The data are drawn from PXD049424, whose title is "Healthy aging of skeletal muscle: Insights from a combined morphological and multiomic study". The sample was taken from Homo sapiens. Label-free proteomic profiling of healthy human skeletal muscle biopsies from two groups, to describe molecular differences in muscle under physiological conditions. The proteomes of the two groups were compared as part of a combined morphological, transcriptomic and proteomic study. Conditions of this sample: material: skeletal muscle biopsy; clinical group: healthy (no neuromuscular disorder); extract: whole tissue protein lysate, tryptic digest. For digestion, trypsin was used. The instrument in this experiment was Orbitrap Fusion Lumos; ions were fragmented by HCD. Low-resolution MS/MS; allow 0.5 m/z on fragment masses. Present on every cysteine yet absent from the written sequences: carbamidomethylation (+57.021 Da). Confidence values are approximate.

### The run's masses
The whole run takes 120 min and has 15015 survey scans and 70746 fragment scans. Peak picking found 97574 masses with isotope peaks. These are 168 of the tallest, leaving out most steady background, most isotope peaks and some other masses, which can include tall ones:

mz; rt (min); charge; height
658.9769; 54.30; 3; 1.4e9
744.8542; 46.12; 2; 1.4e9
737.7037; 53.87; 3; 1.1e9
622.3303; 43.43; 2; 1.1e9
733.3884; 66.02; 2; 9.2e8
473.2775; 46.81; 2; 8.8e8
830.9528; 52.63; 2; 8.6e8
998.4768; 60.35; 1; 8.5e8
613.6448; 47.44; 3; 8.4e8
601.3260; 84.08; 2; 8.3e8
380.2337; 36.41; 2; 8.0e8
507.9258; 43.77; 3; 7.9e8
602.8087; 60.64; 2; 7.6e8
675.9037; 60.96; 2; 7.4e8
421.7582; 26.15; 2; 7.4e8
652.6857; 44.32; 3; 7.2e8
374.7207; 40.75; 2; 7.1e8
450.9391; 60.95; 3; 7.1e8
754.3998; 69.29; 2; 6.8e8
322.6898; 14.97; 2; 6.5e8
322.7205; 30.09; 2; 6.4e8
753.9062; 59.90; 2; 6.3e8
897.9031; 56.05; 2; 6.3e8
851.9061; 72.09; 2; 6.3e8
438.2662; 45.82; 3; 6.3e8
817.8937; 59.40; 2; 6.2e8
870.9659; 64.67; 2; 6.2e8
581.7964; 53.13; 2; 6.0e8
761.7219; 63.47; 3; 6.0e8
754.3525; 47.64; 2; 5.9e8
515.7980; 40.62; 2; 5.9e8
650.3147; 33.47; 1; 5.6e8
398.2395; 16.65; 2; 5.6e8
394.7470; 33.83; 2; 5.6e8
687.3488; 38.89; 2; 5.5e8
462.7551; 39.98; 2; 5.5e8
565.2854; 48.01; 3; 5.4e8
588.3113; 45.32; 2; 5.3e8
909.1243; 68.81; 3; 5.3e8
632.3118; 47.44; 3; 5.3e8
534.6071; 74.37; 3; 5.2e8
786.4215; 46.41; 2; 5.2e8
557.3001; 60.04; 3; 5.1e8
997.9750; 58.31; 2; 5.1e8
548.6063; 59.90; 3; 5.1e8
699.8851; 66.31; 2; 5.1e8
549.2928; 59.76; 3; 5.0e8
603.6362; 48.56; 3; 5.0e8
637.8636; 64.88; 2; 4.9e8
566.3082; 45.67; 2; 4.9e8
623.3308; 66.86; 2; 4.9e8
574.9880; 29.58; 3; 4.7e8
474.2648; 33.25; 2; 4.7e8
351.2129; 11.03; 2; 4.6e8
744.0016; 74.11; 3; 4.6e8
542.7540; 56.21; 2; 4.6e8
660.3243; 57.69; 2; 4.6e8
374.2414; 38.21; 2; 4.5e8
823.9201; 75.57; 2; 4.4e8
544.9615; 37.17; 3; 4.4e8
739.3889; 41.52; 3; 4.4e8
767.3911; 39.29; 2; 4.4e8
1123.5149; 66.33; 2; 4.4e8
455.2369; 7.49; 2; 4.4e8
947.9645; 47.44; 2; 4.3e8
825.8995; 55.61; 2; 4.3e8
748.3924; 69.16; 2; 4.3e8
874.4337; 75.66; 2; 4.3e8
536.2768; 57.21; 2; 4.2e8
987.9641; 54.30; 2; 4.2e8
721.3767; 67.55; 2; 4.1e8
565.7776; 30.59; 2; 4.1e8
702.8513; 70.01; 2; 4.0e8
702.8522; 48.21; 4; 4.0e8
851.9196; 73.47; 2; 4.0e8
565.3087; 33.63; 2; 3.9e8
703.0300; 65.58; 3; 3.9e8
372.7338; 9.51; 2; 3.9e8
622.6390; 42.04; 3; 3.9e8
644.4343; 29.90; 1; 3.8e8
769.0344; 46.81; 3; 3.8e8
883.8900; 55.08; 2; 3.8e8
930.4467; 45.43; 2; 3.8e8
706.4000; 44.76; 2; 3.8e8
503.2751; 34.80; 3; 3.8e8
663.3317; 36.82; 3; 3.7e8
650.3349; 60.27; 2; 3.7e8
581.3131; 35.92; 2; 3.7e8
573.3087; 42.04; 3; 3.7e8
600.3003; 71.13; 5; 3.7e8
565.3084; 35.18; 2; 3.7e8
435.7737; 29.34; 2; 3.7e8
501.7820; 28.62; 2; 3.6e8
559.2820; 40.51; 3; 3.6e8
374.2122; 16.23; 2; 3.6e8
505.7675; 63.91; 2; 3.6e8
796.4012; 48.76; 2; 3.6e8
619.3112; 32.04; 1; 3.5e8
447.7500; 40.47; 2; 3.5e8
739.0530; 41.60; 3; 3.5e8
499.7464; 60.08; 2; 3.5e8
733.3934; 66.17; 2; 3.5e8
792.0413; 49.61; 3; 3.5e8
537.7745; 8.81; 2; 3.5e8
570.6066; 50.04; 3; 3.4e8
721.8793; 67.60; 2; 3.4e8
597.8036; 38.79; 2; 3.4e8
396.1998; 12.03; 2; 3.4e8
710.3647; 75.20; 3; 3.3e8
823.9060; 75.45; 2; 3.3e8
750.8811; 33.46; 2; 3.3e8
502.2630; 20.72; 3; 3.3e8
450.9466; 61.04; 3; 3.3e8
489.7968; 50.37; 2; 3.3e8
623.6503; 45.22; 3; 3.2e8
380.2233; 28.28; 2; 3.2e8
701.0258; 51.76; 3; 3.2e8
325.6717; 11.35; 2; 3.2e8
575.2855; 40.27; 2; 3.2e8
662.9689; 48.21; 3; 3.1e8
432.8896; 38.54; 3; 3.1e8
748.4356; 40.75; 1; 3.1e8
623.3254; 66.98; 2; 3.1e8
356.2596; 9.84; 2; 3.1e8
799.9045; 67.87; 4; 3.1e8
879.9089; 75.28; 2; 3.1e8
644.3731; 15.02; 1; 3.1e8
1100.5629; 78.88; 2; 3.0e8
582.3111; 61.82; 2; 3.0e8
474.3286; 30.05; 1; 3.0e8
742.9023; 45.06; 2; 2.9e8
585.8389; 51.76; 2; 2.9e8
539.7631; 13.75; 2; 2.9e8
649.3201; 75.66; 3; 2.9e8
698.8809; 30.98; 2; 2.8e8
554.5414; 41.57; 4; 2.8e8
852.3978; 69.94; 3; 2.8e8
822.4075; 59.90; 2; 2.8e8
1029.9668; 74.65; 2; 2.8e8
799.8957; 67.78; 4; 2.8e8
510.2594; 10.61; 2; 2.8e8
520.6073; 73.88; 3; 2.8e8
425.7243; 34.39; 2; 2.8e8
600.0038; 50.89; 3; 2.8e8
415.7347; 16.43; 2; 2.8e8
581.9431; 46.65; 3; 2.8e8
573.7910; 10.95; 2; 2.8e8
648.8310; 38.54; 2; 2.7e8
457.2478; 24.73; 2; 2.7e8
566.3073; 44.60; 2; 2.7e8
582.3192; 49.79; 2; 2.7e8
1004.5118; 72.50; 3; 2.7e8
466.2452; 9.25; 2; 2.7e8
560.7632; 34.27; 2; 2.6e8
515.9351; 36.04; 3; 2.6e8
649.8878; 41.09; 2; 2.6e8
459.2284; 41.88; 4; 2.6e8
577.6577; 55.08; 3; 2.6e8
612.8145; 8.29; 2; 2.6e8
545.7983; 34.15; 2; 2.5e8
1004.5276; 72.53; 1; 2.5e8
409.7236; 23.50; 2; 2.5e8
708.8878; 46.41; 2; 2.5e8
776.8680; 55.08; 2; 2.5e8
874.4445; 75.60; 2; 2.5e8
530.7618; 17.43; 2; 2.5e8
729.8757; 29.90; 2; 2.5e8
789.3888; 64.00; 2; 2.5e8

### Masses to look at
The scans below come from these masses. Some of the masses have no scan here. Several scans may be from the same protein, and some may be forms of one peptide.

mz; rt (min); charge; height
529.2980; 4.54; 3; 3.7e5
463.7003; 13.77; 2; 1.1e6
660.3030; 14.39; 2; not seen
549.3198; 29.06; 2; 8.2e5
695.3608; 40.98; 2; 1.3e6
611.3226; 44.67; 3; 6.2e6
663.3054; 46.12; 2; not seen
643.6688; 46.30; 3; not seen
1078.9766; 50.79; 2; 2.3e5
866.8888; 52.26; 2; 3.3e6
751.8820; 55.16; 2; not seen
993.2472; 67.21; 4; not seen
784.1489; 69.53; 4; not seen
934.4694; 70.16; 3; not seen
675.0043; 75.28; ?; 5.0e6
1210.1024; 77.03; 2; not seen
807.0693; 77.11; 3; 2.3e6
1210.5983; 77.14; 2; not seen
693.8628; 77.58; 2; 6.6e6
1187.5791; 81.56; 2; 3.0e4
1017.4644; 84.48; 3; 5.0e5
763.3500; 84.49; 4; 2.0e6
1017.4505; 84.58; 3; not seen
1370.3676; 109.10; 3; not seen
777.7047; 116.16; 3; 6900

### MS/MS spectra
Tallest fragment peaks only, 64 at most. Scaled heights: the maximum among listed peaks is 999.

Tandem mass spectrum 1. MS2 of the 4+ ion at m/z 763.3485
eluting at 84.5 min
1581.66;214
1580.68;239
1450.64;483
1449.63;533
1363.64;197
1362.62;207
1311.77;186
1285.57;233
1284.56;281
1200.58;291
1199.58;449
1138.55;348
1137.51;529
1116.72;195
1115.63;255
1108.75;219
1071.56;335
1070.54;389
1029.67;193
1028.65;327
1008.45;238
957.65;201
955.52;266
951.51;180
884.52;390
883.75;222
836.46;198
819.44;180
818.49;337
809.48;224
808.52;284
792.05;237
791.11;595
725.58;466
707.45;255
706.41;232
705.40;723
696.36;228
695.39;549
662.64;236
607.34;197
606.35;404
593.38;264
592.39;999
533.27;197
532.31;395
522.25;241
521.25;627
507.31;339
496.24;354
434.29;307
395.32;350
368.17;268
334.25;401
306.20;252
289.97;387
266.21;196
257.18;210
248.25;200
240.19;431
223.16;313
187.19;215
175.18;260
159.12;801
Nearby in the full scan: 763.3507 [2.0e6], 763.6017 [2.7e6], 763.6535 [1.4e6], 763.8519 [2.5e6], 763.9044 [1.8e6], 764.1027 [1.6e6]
Assignments:
248.25	y2
395.32	y3
532.31	y4
695.39	y5
808.52	y6
955.52	y7
1070.54	y8
1199.58	y9
1362.62	y10
1449.63	y11
725.58	y11++
1580.68	y12
791.11	y12++
883.75	y13++
957.65	y14++
507.31	b4
606.35	b5
707.45	b6
836.46	b7
951.51	b8
1008.45	b9
1137.51	b10
1284.56	b11
159.12	imm. W
607.34	b5 isotope
696.36	y5 isotope
1071.56	y8 isotope
1138.55	b10 isotope
1200.58	y9 isotope
1285.57	b11 isotope
1363.64	y10 isotope
1450.64	y11 isotope
1581.66	y12 isotope
Hits: {"LQHQVTEDGEFWMSYEDFIYHFTK": 0.99}
Protein: Calpain-3 (CAPN3, P20807)

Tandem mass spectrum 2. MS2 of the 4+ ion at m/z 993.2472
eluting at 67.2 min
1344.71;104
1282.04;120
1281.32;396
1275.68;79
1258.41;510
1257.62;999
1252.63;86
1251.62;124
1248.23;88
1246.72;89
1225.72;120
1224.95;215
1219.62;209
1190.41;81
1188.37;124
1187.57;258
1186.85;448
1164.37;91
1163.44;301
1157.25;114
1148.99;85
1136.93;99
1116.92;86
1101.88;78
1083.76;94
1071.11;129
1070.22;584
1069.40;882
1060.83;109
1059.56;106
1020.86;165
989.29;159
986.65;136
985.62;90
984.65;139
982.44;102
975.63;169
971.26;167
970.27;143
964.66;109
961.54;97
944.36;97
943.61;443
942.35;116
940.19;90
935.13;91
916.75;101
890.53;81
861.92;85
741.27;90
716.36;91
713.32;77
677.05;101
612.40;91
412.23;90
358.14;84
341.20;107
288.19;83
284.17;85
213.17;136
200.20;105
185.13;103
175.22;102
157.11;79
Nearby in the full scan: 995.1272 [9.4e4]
Assignments: no assignments
Hits: unassigned

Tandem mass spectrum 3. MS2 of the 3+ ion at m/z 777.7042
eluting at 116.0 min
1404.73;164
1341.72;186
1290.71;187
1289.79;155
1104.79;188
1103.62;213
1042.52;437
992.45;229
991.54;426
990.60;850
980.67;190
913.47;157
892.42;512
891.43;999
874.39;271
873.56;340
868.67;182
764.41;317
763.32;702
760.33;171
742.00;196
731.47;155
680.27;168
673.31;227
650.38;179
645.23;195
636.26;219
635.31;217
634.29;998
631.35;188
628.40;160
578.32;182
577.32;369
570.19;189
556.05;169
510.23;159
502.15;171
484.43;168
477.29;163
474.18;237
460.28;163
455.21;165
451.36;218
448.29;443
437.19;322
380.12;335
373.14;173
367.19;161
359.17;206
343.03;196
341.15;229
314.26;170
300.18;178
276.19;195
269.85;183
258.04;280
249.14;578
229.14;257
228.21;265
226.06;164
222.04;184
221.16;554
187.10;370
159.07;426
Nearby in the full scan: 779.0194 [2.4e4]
Assignments:
276.19	y2
448.29	y4
577.32	y5
634.29	y6
763.32	y7
891.43	y8
990.60	y9
1103.62	y10
1289.79	y11
645.23	y11++
1404.73	y12
249.14	b2
380.12	b3
451.36	b4
1042.52	b9
1341.72	b11
359.17	y3-H2O
221.16	a2
510.23	a5
159.07	imm. W
578.32	y5 isotope
635.31	y6 isotope
764.41	y7 isotope
892.42	y8 isotope
991.54	y9 isotope
1104.79	y10 isotope
Hits: {"TFMASEFLDWLVQEGEATTR": 0.99}
Protein: DEP domain-containing mTOR-interacting protein (DEPTOR, Q8TB45)

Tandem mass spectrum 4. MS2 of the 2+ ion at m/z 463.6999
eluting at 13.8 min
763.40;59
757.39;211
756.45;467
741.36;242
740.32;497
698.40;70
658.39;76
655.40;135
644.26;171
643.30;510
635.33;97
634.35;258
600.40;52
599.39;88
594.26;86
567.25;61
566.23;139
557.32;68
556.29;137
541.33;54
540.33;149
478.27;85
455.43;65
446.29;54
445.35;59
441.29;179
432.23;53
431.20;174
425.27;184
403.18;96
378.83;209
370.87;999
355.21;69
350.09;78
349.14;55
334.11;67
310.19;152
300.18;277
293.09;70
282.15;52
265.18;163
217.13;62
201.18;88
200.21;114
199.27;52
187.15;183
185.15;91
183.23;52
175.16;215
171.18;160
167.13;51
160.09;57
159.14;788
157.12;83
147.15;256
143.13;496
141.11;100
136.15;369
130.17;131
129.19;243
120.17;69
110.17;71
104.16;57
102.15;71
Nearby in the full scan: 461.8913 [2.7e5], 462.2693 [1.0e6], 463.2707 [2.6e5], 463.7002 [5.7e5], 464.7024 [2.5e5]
Assignments:
147.15	y1
310.19	y2
441.29	y3
556.29	y4
643.30	y5
740.32	y6
370.87	y6++
187.15	b2
129.19	y1-H2O
293.09	y2-NH3
159.14	a2
104.16	imm. M
136.15	imm. Y
557.32	y4 isotope
644.26	y5 isotope
741.36	y6 isotope
Hits: {"DAPSDMYK": 0.99}
Protein: Calpain-3 (CAPN3, P20807)

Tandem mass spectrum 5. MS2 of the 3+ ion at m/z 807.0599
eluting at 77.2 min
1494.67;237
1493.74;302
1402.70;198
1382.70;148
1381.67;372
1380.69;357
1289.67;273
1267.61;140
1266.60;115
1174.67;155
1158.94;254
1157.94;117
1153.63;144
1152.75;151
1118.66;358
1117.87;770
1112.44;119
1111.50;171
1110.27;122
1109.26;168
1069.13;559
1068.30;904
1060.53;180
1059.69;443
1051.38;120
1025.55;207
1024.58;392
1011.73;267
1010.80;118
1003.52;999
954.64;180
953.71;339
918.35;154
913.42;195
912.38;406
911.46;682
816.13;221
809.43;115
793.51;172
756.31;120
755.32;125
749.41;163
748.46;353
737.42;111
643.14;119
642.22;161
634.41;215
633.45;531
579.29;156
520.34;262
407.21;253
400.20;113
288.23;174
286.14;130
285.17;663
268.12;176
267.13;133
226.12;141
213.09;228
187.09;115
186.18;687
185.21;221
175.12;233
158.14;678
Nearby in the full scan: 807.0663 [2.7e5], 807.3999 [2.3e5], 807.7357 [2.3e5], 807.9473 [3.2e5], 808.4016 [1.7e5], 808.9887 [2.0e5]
Assignments:
175.12	y1
407.21	y3
520.34	y4
633.45	y5
748.46	y6
911.46	y7
1024.58	y8
1152.75	y9
1266.60	y10
1380.69	y11
1493.74	y12
816.13	y13++
918.35	y15++
953.71	y16++
1068.30	y18++
1117.87	y19++
186.18	b2
285.17	b3
642.22	b7
1267.61	b12
755.32	b14++
288.23	y2-H2O
267.13	b3-H2O
268.12	b3-NH3
158.14	a2
749.41	y6 isotope
912.38	y7 isotope
1025.55	y8 isotope
1381.67	y11 isotope
1494.67	y12 isotope
Hits: {"NAVNDAGFHLNNQLYDIITMR": 0.90}
Protein: Calpain-3 (CAPN3, P20807)

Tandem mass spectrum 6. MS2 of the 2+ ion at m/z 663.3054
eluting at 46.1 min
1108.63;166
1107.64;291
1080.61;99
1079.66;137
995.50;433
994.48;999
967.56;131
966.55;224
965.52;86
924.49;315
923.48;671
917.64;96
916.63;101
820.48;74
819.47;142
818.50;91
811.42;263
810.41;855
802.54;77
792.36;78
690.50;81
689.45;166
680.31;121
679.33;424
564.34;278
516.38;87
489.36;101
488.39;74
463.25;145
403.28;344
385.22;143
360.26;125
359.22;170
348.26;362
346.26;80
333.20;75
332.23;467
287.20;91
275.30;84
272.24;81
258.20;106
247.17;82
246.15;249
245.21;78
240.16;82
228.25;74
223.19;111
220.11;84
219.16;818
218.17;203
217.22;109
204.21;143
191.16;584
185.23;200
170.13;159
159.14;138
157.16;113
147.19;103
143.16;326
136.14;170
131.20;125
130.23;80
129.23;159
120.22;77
Assignments:
147.19	y1
204.21	y2
348.26	y4
463.25	y5
564.34	y6
679.33	y7
810.41	y8
923.48	y9
994.48	y10
1107.64	y11
219.16	b2
332.23	b3
403.28	b4
516.38	b5
129.23	y1-H2O
792.36	y8-H2O
385.22	b4-H2O
191.16	a2
488.39	a5
680.31	y7 isotope
811.42	y8 isotope
924.49	y9 isotope
995.50	y10 isotope
1108.63	y11 isotope
Hits: {"SMIALMDTDGSGK": 0.99}
Protein: Calpain-3 (CAPN3, P20807)

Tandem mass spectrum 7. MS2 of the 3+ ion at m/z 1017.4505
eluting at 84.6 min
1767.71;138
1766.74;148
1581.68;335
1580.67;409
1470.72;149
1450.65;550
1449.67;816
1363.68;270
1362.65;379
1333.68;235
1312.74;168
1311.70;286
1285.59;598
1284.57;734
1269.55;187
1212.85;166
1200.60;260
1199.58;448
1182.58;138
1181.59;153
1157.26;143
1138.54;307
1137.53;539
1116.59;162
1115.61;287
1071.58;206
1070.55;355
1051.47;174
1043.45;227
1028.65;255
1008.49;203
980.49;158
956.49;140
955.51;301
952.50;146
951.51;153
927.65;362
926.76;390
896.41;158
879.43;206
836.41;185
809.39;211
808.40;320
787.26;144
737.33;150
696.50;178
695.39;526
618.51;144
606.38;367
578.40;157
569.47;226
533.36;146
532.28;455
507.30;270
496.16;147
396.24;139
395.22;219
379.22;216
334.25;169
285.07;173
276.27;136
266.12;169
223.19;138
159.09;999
The same neutral mass as scan 1, at another charge and at about the same time. Shared peaks include that scan's y5, y6, y7, y8, y9, y10, y11 and y12.
Assignments:
395.22	y3
532.28	y4
695.39	y5
808.40	y6
955.51	y7
1070.55	y8
1199.58	y9
1362.65	y10
1449.67	y11
1580.67	y12
1766.74	y13
379.22	b3
507.30	b4
606.38	b5
836.41	b7
951.51	b8
1008.49	b9
1137.53	b10
569.47	b10++
1284.57	b11
1470.72	b12
926.76	b15++
1181.59	y9-H2O
578.40	a5
980.49	a9
159.09	imm. W
533.36	y4 isotope
696.50	y5 isotope
809.39	y6 isotope
956.49	y7 isotope
1071.58	y8 isotope
1138.54	b10 isotope
1200.60	y9 isotope
1285.59	b11 isotope
1363.68	y10 isotope
1450.65	y11 isotope
1581.68	y12 isotope
1767.71	y13 isotope
Hits: {"LQHQVTEDGEFWMSYEDFIYHFTK": 0.90}
Protein: Calpain-3 (CAPN3, P20807)

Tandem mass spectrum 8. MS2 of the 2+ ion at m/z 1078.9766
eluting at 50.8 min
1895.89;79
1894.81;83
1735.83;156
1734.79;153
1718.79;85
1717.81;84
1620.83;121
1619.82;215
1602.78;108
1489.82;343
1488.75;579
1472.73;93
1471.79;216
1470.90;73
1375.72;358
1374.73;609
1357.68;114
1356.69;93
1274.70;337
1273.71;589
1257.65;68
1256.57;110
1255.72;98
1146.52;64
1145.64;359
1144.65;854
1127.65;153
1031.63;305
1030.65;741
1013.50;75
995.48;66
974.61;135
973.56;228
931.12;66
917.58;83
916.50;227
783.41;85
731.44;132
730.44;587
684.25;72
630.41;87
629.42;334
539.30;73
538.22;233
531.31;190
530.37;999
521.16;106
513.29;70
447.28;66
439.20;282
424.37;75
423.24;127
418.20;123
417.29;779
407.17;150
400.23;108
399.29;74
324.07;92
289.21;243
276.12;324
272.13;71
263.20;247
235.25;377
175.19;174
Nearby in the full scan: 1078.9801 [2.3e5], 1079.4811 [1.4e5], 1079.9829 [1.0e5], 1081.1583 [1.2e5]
Assignments:
175.19	y1
289.21	y2
417.29	y3
530.37	y4
629.42	y5
730.44	y6
916.50	y7
973.56	y8
1030.65	y9
1144.65	y10
1273.71	y11
1374.73	y12
1488.75	y13
1619.82	y14
1734.79	y15
1894.81	y16
263.20	b2
423.24	b3
538.22	b4
783.41	b6
272.13	y2-NH3
399.29	y3-H2O
400.23	y3-NH3
513.29	y4-NH3
1127.65	y10-NH3
1255.72	y11-H2O
1256.57	y11-NH3
1356.69	y12-H2O
1357.68	y12-NH3
1470.90	y13-H2O
1471.79	y13-NH3
1602.78	y14-NH3
1717.81	y15-NH3
995.48	b8-H2O
235.25	a2
418.20	y3 isotope
531.31	y4 isotope
539.30	b4 isotope
630.41	y5 isotope
731.44	y6 isotope
917.58	y7 isotope
974.61	y8 isotope
1031.63	y9 isotope
1145.64	y10 isotope
1257.65	y11-NH3 isotope
1274.70	y11 isotope
1375.72	y12 isotope
1472.73	y13-NH3 isotope
1489.82	y13 isotope
1620.83	y14 isotope
1718.79	y15-NH3 isotope
1735.83	y15 isotope
1895.89	y16 isotope
Hits: {"VYCDMNTENGGWTVIQNR": 0.99}
Protein: Fibrinogen beta chain (FGB, P02675)

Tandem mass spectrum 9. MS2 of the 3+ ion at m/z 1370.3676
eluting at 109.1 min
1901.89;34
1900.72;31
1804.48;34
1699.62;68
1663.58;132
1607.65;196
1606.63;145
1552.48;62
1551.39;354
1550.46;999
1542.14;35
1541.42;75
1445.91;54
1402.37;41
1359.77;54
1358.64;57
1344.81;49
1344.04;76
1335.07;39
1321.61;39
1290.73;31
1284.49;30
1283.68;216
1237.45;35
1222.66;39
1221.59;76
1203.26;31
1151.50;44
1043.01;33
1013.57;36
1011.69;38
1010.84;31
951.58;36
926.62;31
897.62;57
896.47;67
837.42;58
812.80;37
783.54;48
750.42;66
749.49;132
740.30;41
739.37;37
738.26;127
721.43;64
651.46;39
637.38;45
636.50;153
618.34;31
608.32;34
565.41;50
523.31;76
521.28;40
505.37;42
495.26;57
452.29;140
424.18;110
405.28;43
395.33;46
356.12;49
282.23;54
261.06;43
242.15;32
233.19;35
Assignments:
405.28	y3
738.26	y6
837.42	y7
1221.59	y11
1358.64	y12
783.54	b8
896.47	b9
1011.69	b20++
1607.65	y14-NH3
233.19	a2
1606.63	y29++ or y14-H2O
739.37	y6 isotope
1222.66	y11 isotope
1359.77	y12 isotope
Hits: {"FLPSGPIALLPLSDTLSSLVWSTSHEHAAELVSMDEEK at M+2": 0.90}
Protein: Ubiquinone biosynthesis monooxygenase COQ6, mitochondrial (COQ6, Q9Y2Z9)

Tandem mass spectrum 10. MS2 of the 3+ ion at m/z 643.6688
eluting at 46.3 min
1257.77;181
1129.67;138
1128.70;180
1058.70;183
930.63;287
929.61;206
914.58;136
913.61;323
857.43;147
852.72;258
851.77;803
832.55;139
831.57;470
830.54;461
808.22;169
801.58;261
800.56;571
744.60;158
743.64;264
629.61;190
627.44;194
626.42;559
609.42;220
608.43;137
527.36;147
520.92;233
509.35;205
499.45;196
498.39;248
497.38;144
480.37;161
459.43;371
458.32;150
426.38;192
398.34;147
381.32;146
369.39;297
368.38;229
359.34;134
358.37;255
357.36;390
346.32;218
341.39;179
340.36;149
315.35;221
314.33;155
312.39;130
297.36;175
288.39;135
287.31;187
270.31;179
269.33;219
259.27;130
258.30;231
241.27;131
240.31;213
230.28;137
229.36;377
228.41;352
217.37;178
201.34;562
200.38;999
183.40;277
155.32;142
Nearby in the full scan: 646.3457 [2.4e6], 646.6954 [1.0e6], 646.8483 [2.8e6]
Assignments:
357.36	y6++
800.56	y7
913.61	y8
1128.70	y10
1257.77	y11
629.61	y11++
743.64	y13++
808.22	y14++
851.77	y15++
315.35	b3
458.32	b8++
229.36	y2-NH3
297.36	b3-H2O
426.38	b4-H2O
200.38	a2
228.41	b2 or y2-H2O
287.31	a3 or b5++
914.58	y8 isotope
Hits: {"NLSEEVENTISVDRPVK": 0.99}
Protein: Calpain-3 (CAPN3, P20807)

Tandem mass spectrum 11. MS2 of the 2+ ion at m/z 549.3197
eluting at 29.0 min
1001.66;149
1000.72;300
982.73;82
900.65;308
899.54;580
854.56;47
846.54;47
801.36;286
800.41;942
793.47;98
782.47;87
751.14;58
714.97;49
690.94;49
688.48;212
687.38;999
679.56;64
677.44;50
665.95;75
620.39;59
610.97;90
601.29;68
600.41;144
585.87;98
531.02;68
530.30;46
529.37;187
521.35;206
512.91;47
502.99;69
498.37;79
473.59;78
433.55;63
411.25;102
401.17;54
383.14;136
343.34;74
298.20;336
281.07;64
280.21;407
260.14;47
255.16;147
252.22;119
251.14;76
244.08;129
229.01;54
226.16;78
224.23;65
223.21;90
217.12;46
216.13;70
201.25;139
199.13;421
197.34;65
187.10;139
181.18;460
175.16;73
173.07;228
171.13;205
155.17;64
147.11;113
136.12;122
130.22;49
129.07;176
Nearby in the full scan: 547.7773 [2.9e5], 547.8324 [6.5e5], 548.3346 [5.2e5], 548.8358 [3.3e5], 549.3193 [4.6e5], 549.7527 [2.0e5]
Assignments:
175.16	y1
343.34	y3
529.37	y5
600.41	y6
687.38	y7
800.41	y8
899.54	y9
1000.72	y10
199.13	b2
298.20	b3
411.25	b4
498.37	b5
255.16	y2-NH3
782.47	y8-H2O
181.18	b2-H2O
280.21	b3-H2O
171.13	a2
530.30	y5 isotope
601.29	y6 isotope
688.48	y7 isotope
801.36	y8 isotope
900.65	y9 isotope
1001.66	y10 isotope
Hits: {"PTVISASVAPR": 0.99}
Protein: Calpain-3 (CAPN3, P20807)

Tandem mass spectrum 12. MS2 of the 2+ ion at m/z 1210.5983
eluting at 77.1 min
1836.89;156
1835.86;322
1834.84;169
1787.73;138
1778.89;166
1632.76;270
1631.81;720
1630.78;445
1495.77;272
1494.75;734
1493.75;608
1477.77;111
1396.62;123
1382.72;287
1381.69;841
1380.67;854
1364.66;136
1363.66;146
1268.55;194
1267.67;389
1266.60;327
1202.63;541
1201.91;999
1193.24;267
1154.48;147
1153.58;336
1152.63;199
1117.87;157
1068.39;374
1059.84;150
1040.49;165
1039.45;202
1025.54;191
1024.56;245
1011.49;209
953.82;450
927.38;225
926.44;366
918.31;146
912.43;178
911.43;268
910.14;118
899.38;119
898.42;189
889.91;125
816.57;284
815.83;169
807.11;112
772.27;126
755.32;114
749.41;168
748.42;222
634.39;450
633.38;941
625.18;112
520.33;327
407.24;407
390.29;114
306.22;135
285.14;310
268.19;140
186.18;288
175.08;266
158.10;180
Relative to scan 5, this peptide measures about 1.02 Da heavier. Recurring here: scan 5's y6, y7, y8, y9, y10, y13++, y16++ and y18++.
Assignments:
175.08	y1
306.22	y2
407.24	y3
520.33	y4
633.38	y5
748.42	y6
911.43	y7
1024.56	y8
1152.63	y9
1266.60	y10
1381.69	y11
1494.75	y12
1631.81	y13
816.57	y13++
1778.89	y14
889.91	y14++
1835.86	y15
953.82	y16++
1068.39	y18++
1153.58	y20++
186.18	b2
285.14	b3
926.44	b9
1039.45	b10
1396.62	b13
755.32	b14++
1787.73	b16
1363.66	y11-H2O
1477.77	y12-NH3
268.19	b3-NH3
625.18	b7-NH3
772.27	b8-NH3
898.42	a9
158.10	a2 or y1-NH3
1011.49	y17++ or a10
1201.91	precursor-H2O++
634.39	y5 isotope
912.43	y7 isotope
927.38	b9 isotope
1025.54	y8 isotope
1040.49	b10 isotope
1382.72	y11 isotope
1495.77	y12 isotope
1632.76	y13 isotope
1836.89	y15 isotope
Hits: {"NAVNDAGFHLN(deam)NQLYDIITMR": 0.65, "NAVNDAGFHLNN(deam)QLYDIITMR": 0.25}
Protein: Calpain-3 (CAPN3, P20807)

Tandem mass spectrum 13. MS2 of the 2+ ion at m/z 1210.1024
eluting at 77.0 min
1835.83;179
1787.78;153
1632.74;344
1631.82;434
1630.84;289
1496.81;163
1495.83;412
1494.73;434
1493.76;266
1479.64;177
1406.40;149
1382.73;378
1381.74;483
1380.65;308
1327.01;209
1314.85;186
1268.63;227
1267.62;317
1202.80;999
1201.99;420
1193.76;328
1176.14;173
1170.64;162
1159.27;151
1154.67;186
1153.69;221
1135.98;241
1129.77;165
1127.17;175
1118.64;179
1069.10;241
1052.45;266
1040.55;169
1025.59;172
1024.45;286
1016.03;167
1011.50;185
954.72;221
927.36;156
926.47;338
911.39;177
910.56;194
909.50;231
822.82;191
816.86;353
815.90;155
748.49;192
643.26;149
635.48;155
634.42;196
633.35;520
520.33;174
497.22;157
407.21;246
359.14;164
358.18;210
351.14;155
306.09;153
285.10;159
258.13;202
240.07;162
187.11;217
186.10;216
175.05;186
Same neutral mass as scan 5, in a different charge state and at about the same time. Shared peaks include scan 5's y3, y4, y5, y6, y8, y11, y12 and y13++.
Assignments:
175.05	y1
306.09	y2
407.21	y3
520.33	y4
633.35	y5
748.49	y6
1024.45	y8
1380.65	y11
1493.76	y12
1630.84	y13
815.90	y13++
186.10	b2
285.10	b3
926.47	b9
1267.62	b12
497.22	b5-NH3
1201.99	precursor-NH3++
634.42	y5 isotope
927.36	b9 isotope
1025.59	y8 isotope
1268.63	b12 isotope
Hits: {"NAVNDAGFHLNNQLYDIITMR": 0.90}
Protein: Calpain-3 (CAPN3, P20807)

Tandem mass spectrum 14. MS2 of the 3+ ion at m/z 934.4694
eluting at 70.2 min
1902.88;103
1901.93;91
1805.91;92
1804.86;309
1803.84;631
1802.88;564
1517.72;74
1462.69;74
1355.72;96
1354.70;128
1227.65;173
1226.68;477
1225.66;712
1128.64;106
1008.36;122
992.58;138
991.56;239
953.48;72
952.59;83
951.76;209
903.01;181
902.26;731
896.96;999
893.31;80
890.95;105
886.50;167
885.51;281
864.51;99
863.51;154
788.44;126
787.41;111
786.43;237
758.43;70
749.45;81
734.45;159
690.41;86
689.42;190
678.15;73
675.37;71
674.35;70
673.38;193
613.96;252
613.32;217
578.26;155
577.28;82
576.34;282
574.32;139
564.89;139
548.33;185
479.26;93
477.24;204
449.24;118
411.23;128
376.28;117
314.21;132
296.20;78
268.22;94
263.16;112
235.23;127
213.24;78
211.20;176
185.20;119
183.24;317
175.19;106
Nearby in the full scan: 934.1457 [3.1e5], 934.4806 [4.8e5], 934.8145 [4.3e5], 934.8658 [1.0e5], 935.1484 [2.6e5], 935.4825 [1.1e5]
Assignments:
175.19	y1
548.33	y4
734.45	y6
863.51	y7
991.56	y8
1128.64	y9
564.89	y9++
1225.66	y10
613.32	y10++
1354.70	y11
678.15	y11++
1517.72	y12
1802.88	y15
902.26	y15++
1901.93	y16
951.76	y16++
1008.36	y17++
211.20	b2
786.43	b7
788.44	b14++
183.24	a2
758.43	a7
787.41	b7 isotope
864.51	y7 isotope
992.58	y8 isotope
1226.68	y10 isotope
1355.72	y11 isotope
1803.84	y15 isotope
1902.88	y16 isotope
Hits: {"LPPSEYVIVPSTYEPHQEGEFILR at M+1": 0.60, "none of these": 0.40}
Protein: Calpain-3 (CAPN3, P20807), if the peptide is right

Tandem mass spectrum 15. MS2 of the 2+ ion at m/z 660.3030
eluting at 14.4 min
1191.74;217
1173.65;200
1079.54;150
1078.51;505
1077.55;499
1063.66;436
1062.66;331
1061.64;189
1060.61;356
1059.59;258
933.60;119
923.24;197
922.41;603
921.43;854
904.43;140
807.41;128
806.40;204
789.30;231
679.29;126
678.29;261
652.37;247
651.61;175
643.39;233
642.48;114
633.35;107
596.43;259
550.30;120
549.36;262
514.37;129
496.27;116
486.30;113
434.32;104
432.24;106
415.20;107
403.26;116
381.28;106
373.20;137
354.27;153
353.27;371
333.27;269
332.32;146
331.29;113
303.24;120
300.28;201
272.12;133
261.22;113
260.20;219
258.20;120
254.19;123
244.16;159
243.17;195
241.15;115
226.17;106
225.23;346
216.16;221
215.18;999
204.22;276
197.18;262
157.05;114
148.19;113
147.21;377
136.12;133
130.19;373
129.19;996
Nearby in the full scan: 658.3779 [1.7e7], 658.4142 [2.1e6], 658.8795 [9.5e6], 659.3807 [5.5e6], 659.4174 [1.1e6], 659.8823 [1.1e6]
Assignments:
147.21	y1
204.22	y2
333.27	y3
549.36	y5
678.29	y6
806.40	y7
921.43	y8
1077.55	y10
243.17	b2
300.28	b3
514.37	b5
642.48	b6
1173.65	b11
129.19	y1-H2O
904.43	y8-NH3
225.23	b2-H2O
381.28	b4-H2O
496.27	b5-H2O
215.18	a2
486.30	a5
651.61	precursor-H2O++
550.30	y5 isotope
679.29	y6 isotope
807.41	y7 isotope
922.41	y8 isotope
Hits: {"ELGVDQESEEGK": 0.99}
Protein: Calpain-3 (CAPN3, P20807)

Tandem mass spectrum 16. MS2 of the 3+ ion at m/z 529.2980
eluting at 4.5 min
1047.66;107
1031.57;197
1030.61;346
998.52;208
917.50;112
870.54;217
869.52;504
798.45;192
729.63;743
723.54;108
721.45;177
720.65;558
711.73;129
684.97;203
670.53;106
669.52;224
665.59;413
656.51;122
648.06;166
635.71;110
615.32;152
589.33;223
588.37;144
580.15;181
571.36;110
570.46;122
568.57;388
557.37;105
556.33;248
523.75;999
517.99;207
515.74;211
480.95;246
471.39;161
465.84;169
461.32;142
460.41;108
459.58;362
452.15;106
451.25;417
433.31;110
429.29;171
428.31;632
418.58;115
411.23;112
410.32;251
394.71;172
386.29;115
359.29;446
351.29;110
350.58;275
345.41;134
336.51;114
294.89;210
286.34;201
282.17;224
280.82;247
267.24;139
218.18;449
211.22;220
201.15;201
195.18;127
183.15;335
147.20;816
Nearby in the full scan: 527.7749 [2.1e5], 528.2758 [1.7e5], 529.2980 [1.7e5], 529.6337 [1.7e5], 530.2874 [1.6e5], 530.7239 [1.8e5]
Assignments:
147.20	y1
218.18	y2
588.37	y5
294.89	y5++
394.71	y7++
917.50	y8
459.58	y8++
1030.61	y9
515.74	y9++
669.52	b6
798.45	b7
998.52	b9
684.97	b12++
720.65	b13++
201.15	y2-NH3
556.33	b5 or b10++
670.53	b6 isotope
1031.57	y9 isotope
Hits: {"NKLAELEEALQ(deam)KAK": 0.95}
Protein: Keratin, type II cytoskeletal 5 (KRT5, P13647) (or a close relative), a common contaminant

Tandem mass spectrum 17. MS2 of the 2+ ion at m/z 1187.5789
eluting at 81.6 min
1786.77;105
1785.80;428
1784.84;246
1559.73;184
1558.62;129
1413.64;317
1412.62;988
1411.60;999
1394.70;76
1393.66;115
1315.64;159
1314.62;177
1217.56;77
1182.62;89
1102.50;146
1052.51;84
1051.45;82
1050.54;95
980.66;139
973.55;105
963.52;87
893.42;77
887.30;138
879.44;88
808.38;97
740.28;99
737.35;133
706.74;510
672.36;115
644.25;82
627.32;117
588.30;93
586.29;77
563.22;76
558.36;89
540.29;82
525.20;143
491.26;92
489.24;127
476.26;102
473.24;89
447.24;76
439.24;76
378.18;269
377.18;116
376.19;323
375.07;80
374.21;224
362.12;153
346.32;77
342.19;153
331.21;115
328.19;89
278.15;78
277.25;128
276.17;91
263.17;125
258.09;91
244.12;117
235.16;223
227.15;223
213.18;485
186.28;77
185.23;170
Assignments:
362.12	y3
525.20	y4
672.36	y5
973.55	y8
1102.50	y9
1217.56	y10
1314.62	y11
1411.60	y12
706.74	y12++
1558.62	y13
1784.84	y15
893.42	y15++
213.18	b2
376.19	b3
963.52	b8
258.09	y2-NH3
1393.66	y12-H2O
185.23	a2
447.24	a4
377.18	b3 isotope
1315.64	y11 isotope
1412.62	y12 isotope
Hits: {"VLYVDPEFPPDETSLFYSQK": 0.99}
Protein: Calpain-3 (CAPN3, P20807)

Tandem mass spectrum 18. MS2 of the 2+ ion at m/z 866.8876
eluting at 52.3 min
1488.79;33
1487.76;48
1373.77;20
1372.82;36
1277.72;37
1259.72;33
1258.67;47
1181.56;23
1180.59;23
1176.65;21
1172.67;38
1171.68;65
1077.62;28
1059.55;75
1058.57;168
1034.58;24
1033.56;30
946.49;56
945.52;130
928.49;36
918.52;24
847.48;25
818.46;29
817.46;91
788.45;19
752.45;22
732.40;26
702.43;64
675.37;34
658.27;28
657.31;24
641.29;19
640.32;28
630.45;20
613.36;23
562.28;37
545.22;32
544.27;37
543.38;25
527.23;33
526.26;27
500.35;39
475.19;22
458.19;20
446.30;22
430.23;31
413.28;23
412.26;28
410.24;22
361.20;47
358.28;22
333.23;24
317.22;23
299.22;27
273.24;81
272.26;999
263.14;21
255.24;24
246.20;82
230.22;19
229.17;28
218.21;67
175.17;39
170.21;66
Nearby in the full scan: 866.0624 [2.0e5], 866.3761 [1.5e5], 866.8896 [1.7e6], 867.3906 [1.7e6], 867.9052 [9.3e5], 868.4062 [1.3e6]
Assignments:
175.17	y1
272.26	y2
500.35	y4
702.43	y6
817.46	y7
945.52	y8
1058.57	y9
1171.68	y10
1258.67	y11
1372.82	y12
1487.76	y13
246.20	b2
361.20	b3
475.19	b4
562.28	b5
675.37	b6
788.45	b7
255.24	y2-NH3
928.49	y8-NH3
229.17	b2-NH3
458.19	b4-NH3
544.27	b5-H2O
657.31	b6-H2O
658.27	b6-NH3
218.21	a2
333.23	a3
818.46	y7 isotope
946.49	y8 isotope
1059.55	y9 isotope
1172.67	y10 isotope
1259.72	y11 isotope
1373.77	y12 isotope
1488.79	y13 isotope
Hits: {"NMDNSLLQDSDLDPR": 0.90}
Protein: Calpain-3 (CAPN3, P20807)

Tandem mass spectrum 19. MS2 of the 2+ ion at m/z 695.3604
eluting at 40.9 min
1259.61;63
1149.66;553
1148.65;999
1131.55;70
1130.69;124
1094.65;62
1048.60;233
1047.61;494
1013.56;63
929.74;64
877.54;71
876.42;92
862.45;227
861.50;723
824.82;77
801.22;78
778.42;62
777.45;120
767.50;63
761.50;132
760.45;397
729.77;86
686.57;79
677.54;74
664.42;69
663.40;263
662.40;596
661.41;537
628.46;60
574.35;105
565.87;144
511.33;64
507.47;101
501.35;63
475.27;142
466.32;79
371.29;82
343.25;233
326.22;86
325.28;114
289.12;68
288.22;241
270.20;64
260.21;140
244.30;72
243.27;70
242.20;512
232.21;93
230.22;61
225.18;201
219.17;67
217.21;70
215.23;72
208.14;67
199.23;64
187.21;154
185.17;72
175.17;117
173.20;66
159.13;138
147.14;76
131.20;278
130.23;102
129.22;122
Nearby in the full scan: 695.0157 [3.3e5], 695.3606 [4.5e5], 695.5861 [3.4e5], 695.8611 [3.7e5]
Assignments:
175.17	y1
232.21	y2
475.27	y4
574.35	y5
661.41	y6
760.45	y7
861.50	y8
1047.61	y9
1148.65	y10
242.20	b2
343.25	b3
215.23	y2-NH3
565.87	y10-H2O++
1259.61	y11-NH3
225.18	b2-NH3
325.28	b3-H2O
511.33	b4-H2O
501.35	a4
1130.69	y10-H2O or a10
686.57	precursor-H2O++
159.13	imm. W
761.50	y7 isotope
862.45	y8 isotope
1048.60	y9 isotope
1149.66	y10 isotope
Hits: {"LQTWTVSVNEGR": 0.99}
Protein: Calpain-3 (CAPN3, P20807)

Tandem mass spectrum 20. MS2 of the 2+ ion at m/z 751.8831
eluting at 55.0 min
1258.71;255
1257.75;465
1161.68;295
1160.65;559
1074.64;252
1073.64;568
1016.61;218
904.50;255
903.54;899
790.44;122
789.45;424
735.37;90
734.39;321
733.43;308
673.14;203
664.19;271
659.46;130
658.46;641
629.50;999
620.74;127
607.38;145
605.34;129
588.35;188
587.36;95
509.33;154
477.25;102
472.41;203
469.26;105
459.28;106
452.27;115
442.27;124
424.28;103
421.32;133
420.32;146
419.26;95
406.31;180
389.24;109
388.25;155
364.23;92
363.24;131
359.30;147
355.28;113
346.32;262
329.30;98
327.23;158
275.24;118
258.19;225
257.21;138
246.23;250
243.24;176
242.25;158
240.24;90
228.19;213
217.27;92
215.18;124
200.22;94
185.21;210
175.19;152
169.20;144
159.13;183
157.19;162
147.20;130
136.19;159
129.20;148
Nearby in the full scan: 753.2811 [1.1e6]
Assignments:
175.19	y1
359.30	y3
472.41	y4
658.46	y6
789.45	y7
903.54	y8
452.27	y8++
1016.61	y9
1073.64	y10
1160.65	y11
1257.75	y12
629.50	y12++
673.14	y13++
159.13	b2
157.19	y1-H2O
469.26	b6-H2O
459.28	a6
228.19	b3-H2O or y2-H2O
246.23	y2 or b3
659.46	y6 isotope
790.44	y7 isotope
904.50	y8 isotope
1074.64	y10 isotope
1161.68	y11 isotope
1258.71	y12 isotope
Hits: {"GTSPSGLNMGELIAR": 0.99}
Protein: Calpain-3 (CAPN3, P20807)

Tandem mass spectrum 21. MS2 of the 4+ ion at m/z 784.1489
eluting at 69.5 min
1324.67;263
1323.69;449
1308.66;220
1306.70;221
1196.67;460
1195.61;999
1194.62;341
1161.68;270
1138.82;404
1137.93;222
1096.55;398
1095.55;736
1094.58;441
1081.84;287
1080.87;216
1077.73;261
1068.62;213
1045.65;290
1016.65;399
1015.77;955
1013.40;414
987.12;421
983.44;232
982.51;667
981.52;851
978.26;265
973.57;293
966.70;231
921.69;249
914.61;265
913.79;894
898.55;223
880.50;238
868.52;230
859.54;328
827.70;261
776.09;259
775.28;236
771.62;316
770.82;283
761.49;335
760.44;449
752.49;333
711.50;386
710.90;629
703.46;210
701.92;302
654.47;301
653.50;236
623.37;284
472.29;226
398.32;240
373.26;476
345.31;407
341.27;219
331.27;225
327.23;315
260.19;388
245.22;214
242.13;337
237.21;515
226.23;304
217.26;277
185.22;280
Assignments:
398.32	y8++
1045.65	y10
770.82	y15++
827.70	y16++
913.79	y18++
987.12	y19++
1015.77	y20++
1080.87	y21++
1137.93	y22++
966.70	y29+++
237.21	b2
703.46	b7
760.44	b8
859.54	b9
973.57	b10
1308.66	b13 or y26++
Hits: {"VHPLAGQGVNMGFGDISSLAHHLSTAAFNGK": 0.90}
Protein: Ubiquinone biosynthesis monooxygenase COQ6, mitochondrial (COQ6, Q9Y2Z9)

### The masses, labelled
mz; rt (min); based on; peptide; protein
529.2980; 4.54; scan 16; NKLAELEEALQ(deam)KAK; KRT5 (or a close relative), a contaminant
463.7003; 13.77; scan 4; DAPSDMYK; CAPN3
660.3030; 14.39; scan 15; ELGVDQESEEGK; CAPN3
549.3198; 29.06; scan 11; PTVISASVAPR; CAPN3
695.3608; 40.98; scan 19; LQTWTVSVNEGR; CAPN3
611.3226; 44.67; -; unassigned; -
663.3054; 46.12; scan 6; SMIALMDTDGSGK; CAPN3
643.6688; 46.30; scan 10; NLSEEVENTISVDRPVK; CAPN3
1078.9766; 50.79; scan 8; VYCDMNTENGGWTVIQNR; FGB
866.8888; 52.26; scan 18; NMDNSLLQDSDLDPR; CAPN3
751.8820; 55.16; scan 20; GTSPSGLNMGELIAR; CAPN3
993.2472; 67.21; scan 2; unassigned; -
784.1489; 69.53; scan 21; VHPLAGQGVNMGFGDISSLAHHLSTAAFNGK; COQ6
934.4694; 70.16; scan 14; LPPSEYVIVPSTYEPHQEGEFILR at M+1 (uncertain); CAPN3, if the peptide is right
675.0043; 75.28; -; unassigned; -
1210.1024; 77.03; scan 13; NAVNDAGFHLNNQLYDIITMR; CAPN3
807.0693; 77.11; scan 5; NAVNDAGFHLNNQLYDIITMR; CAPN3
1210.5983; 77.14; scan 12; NAVNDAGFHLN(deam)NQLYDIITMR (uncertain); CAPN3
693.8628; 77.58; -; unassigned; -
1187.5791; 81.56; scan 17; VLYVDPEFPPDETSLFYSQK; CAPN3
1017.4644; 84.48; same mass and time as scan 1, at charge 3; LQHQVTEDGEFWMSYEDFIYHFTK; CAPN3
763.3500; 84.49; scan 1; LQHQVTEDGEFWMSYEDFIYHFTK; CAPN3
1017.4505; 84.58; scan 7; LQHQVTEDGEFWMSYEDFIYHFTK; CAPN3
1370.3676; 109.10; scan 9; FLPSGPIALLPLSDTLSSLVWSTSHEHAAELVSMDEEK at M+2; COQ6
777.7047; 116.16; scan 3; TFMASEFLDWLVQEGEATTR; DEPTOR

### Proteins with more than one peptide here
- Scans 1, 4, 5, 6, 7, 10, 11, 12, 13, 15, 17, 18, 19 and 20: 11 peptides of Calpain-3 (CAPN3, P20807). These scans cover residues 2-12, 73-92, 243-250, 275-289, 293-307, 387-410, 426-437, 579-595, 614-625, 699-711 and 749-769 of its 821 residues. Scan 14 may belong here too.
- Scans 9 and 21: 2 peptides of Ubiquinone biosynthesis monooxygenase COQ6, mitochondrial (COQ6, Q9Y2Z9). These scans cover residues 251-288 and 371-401 of its 468 residues.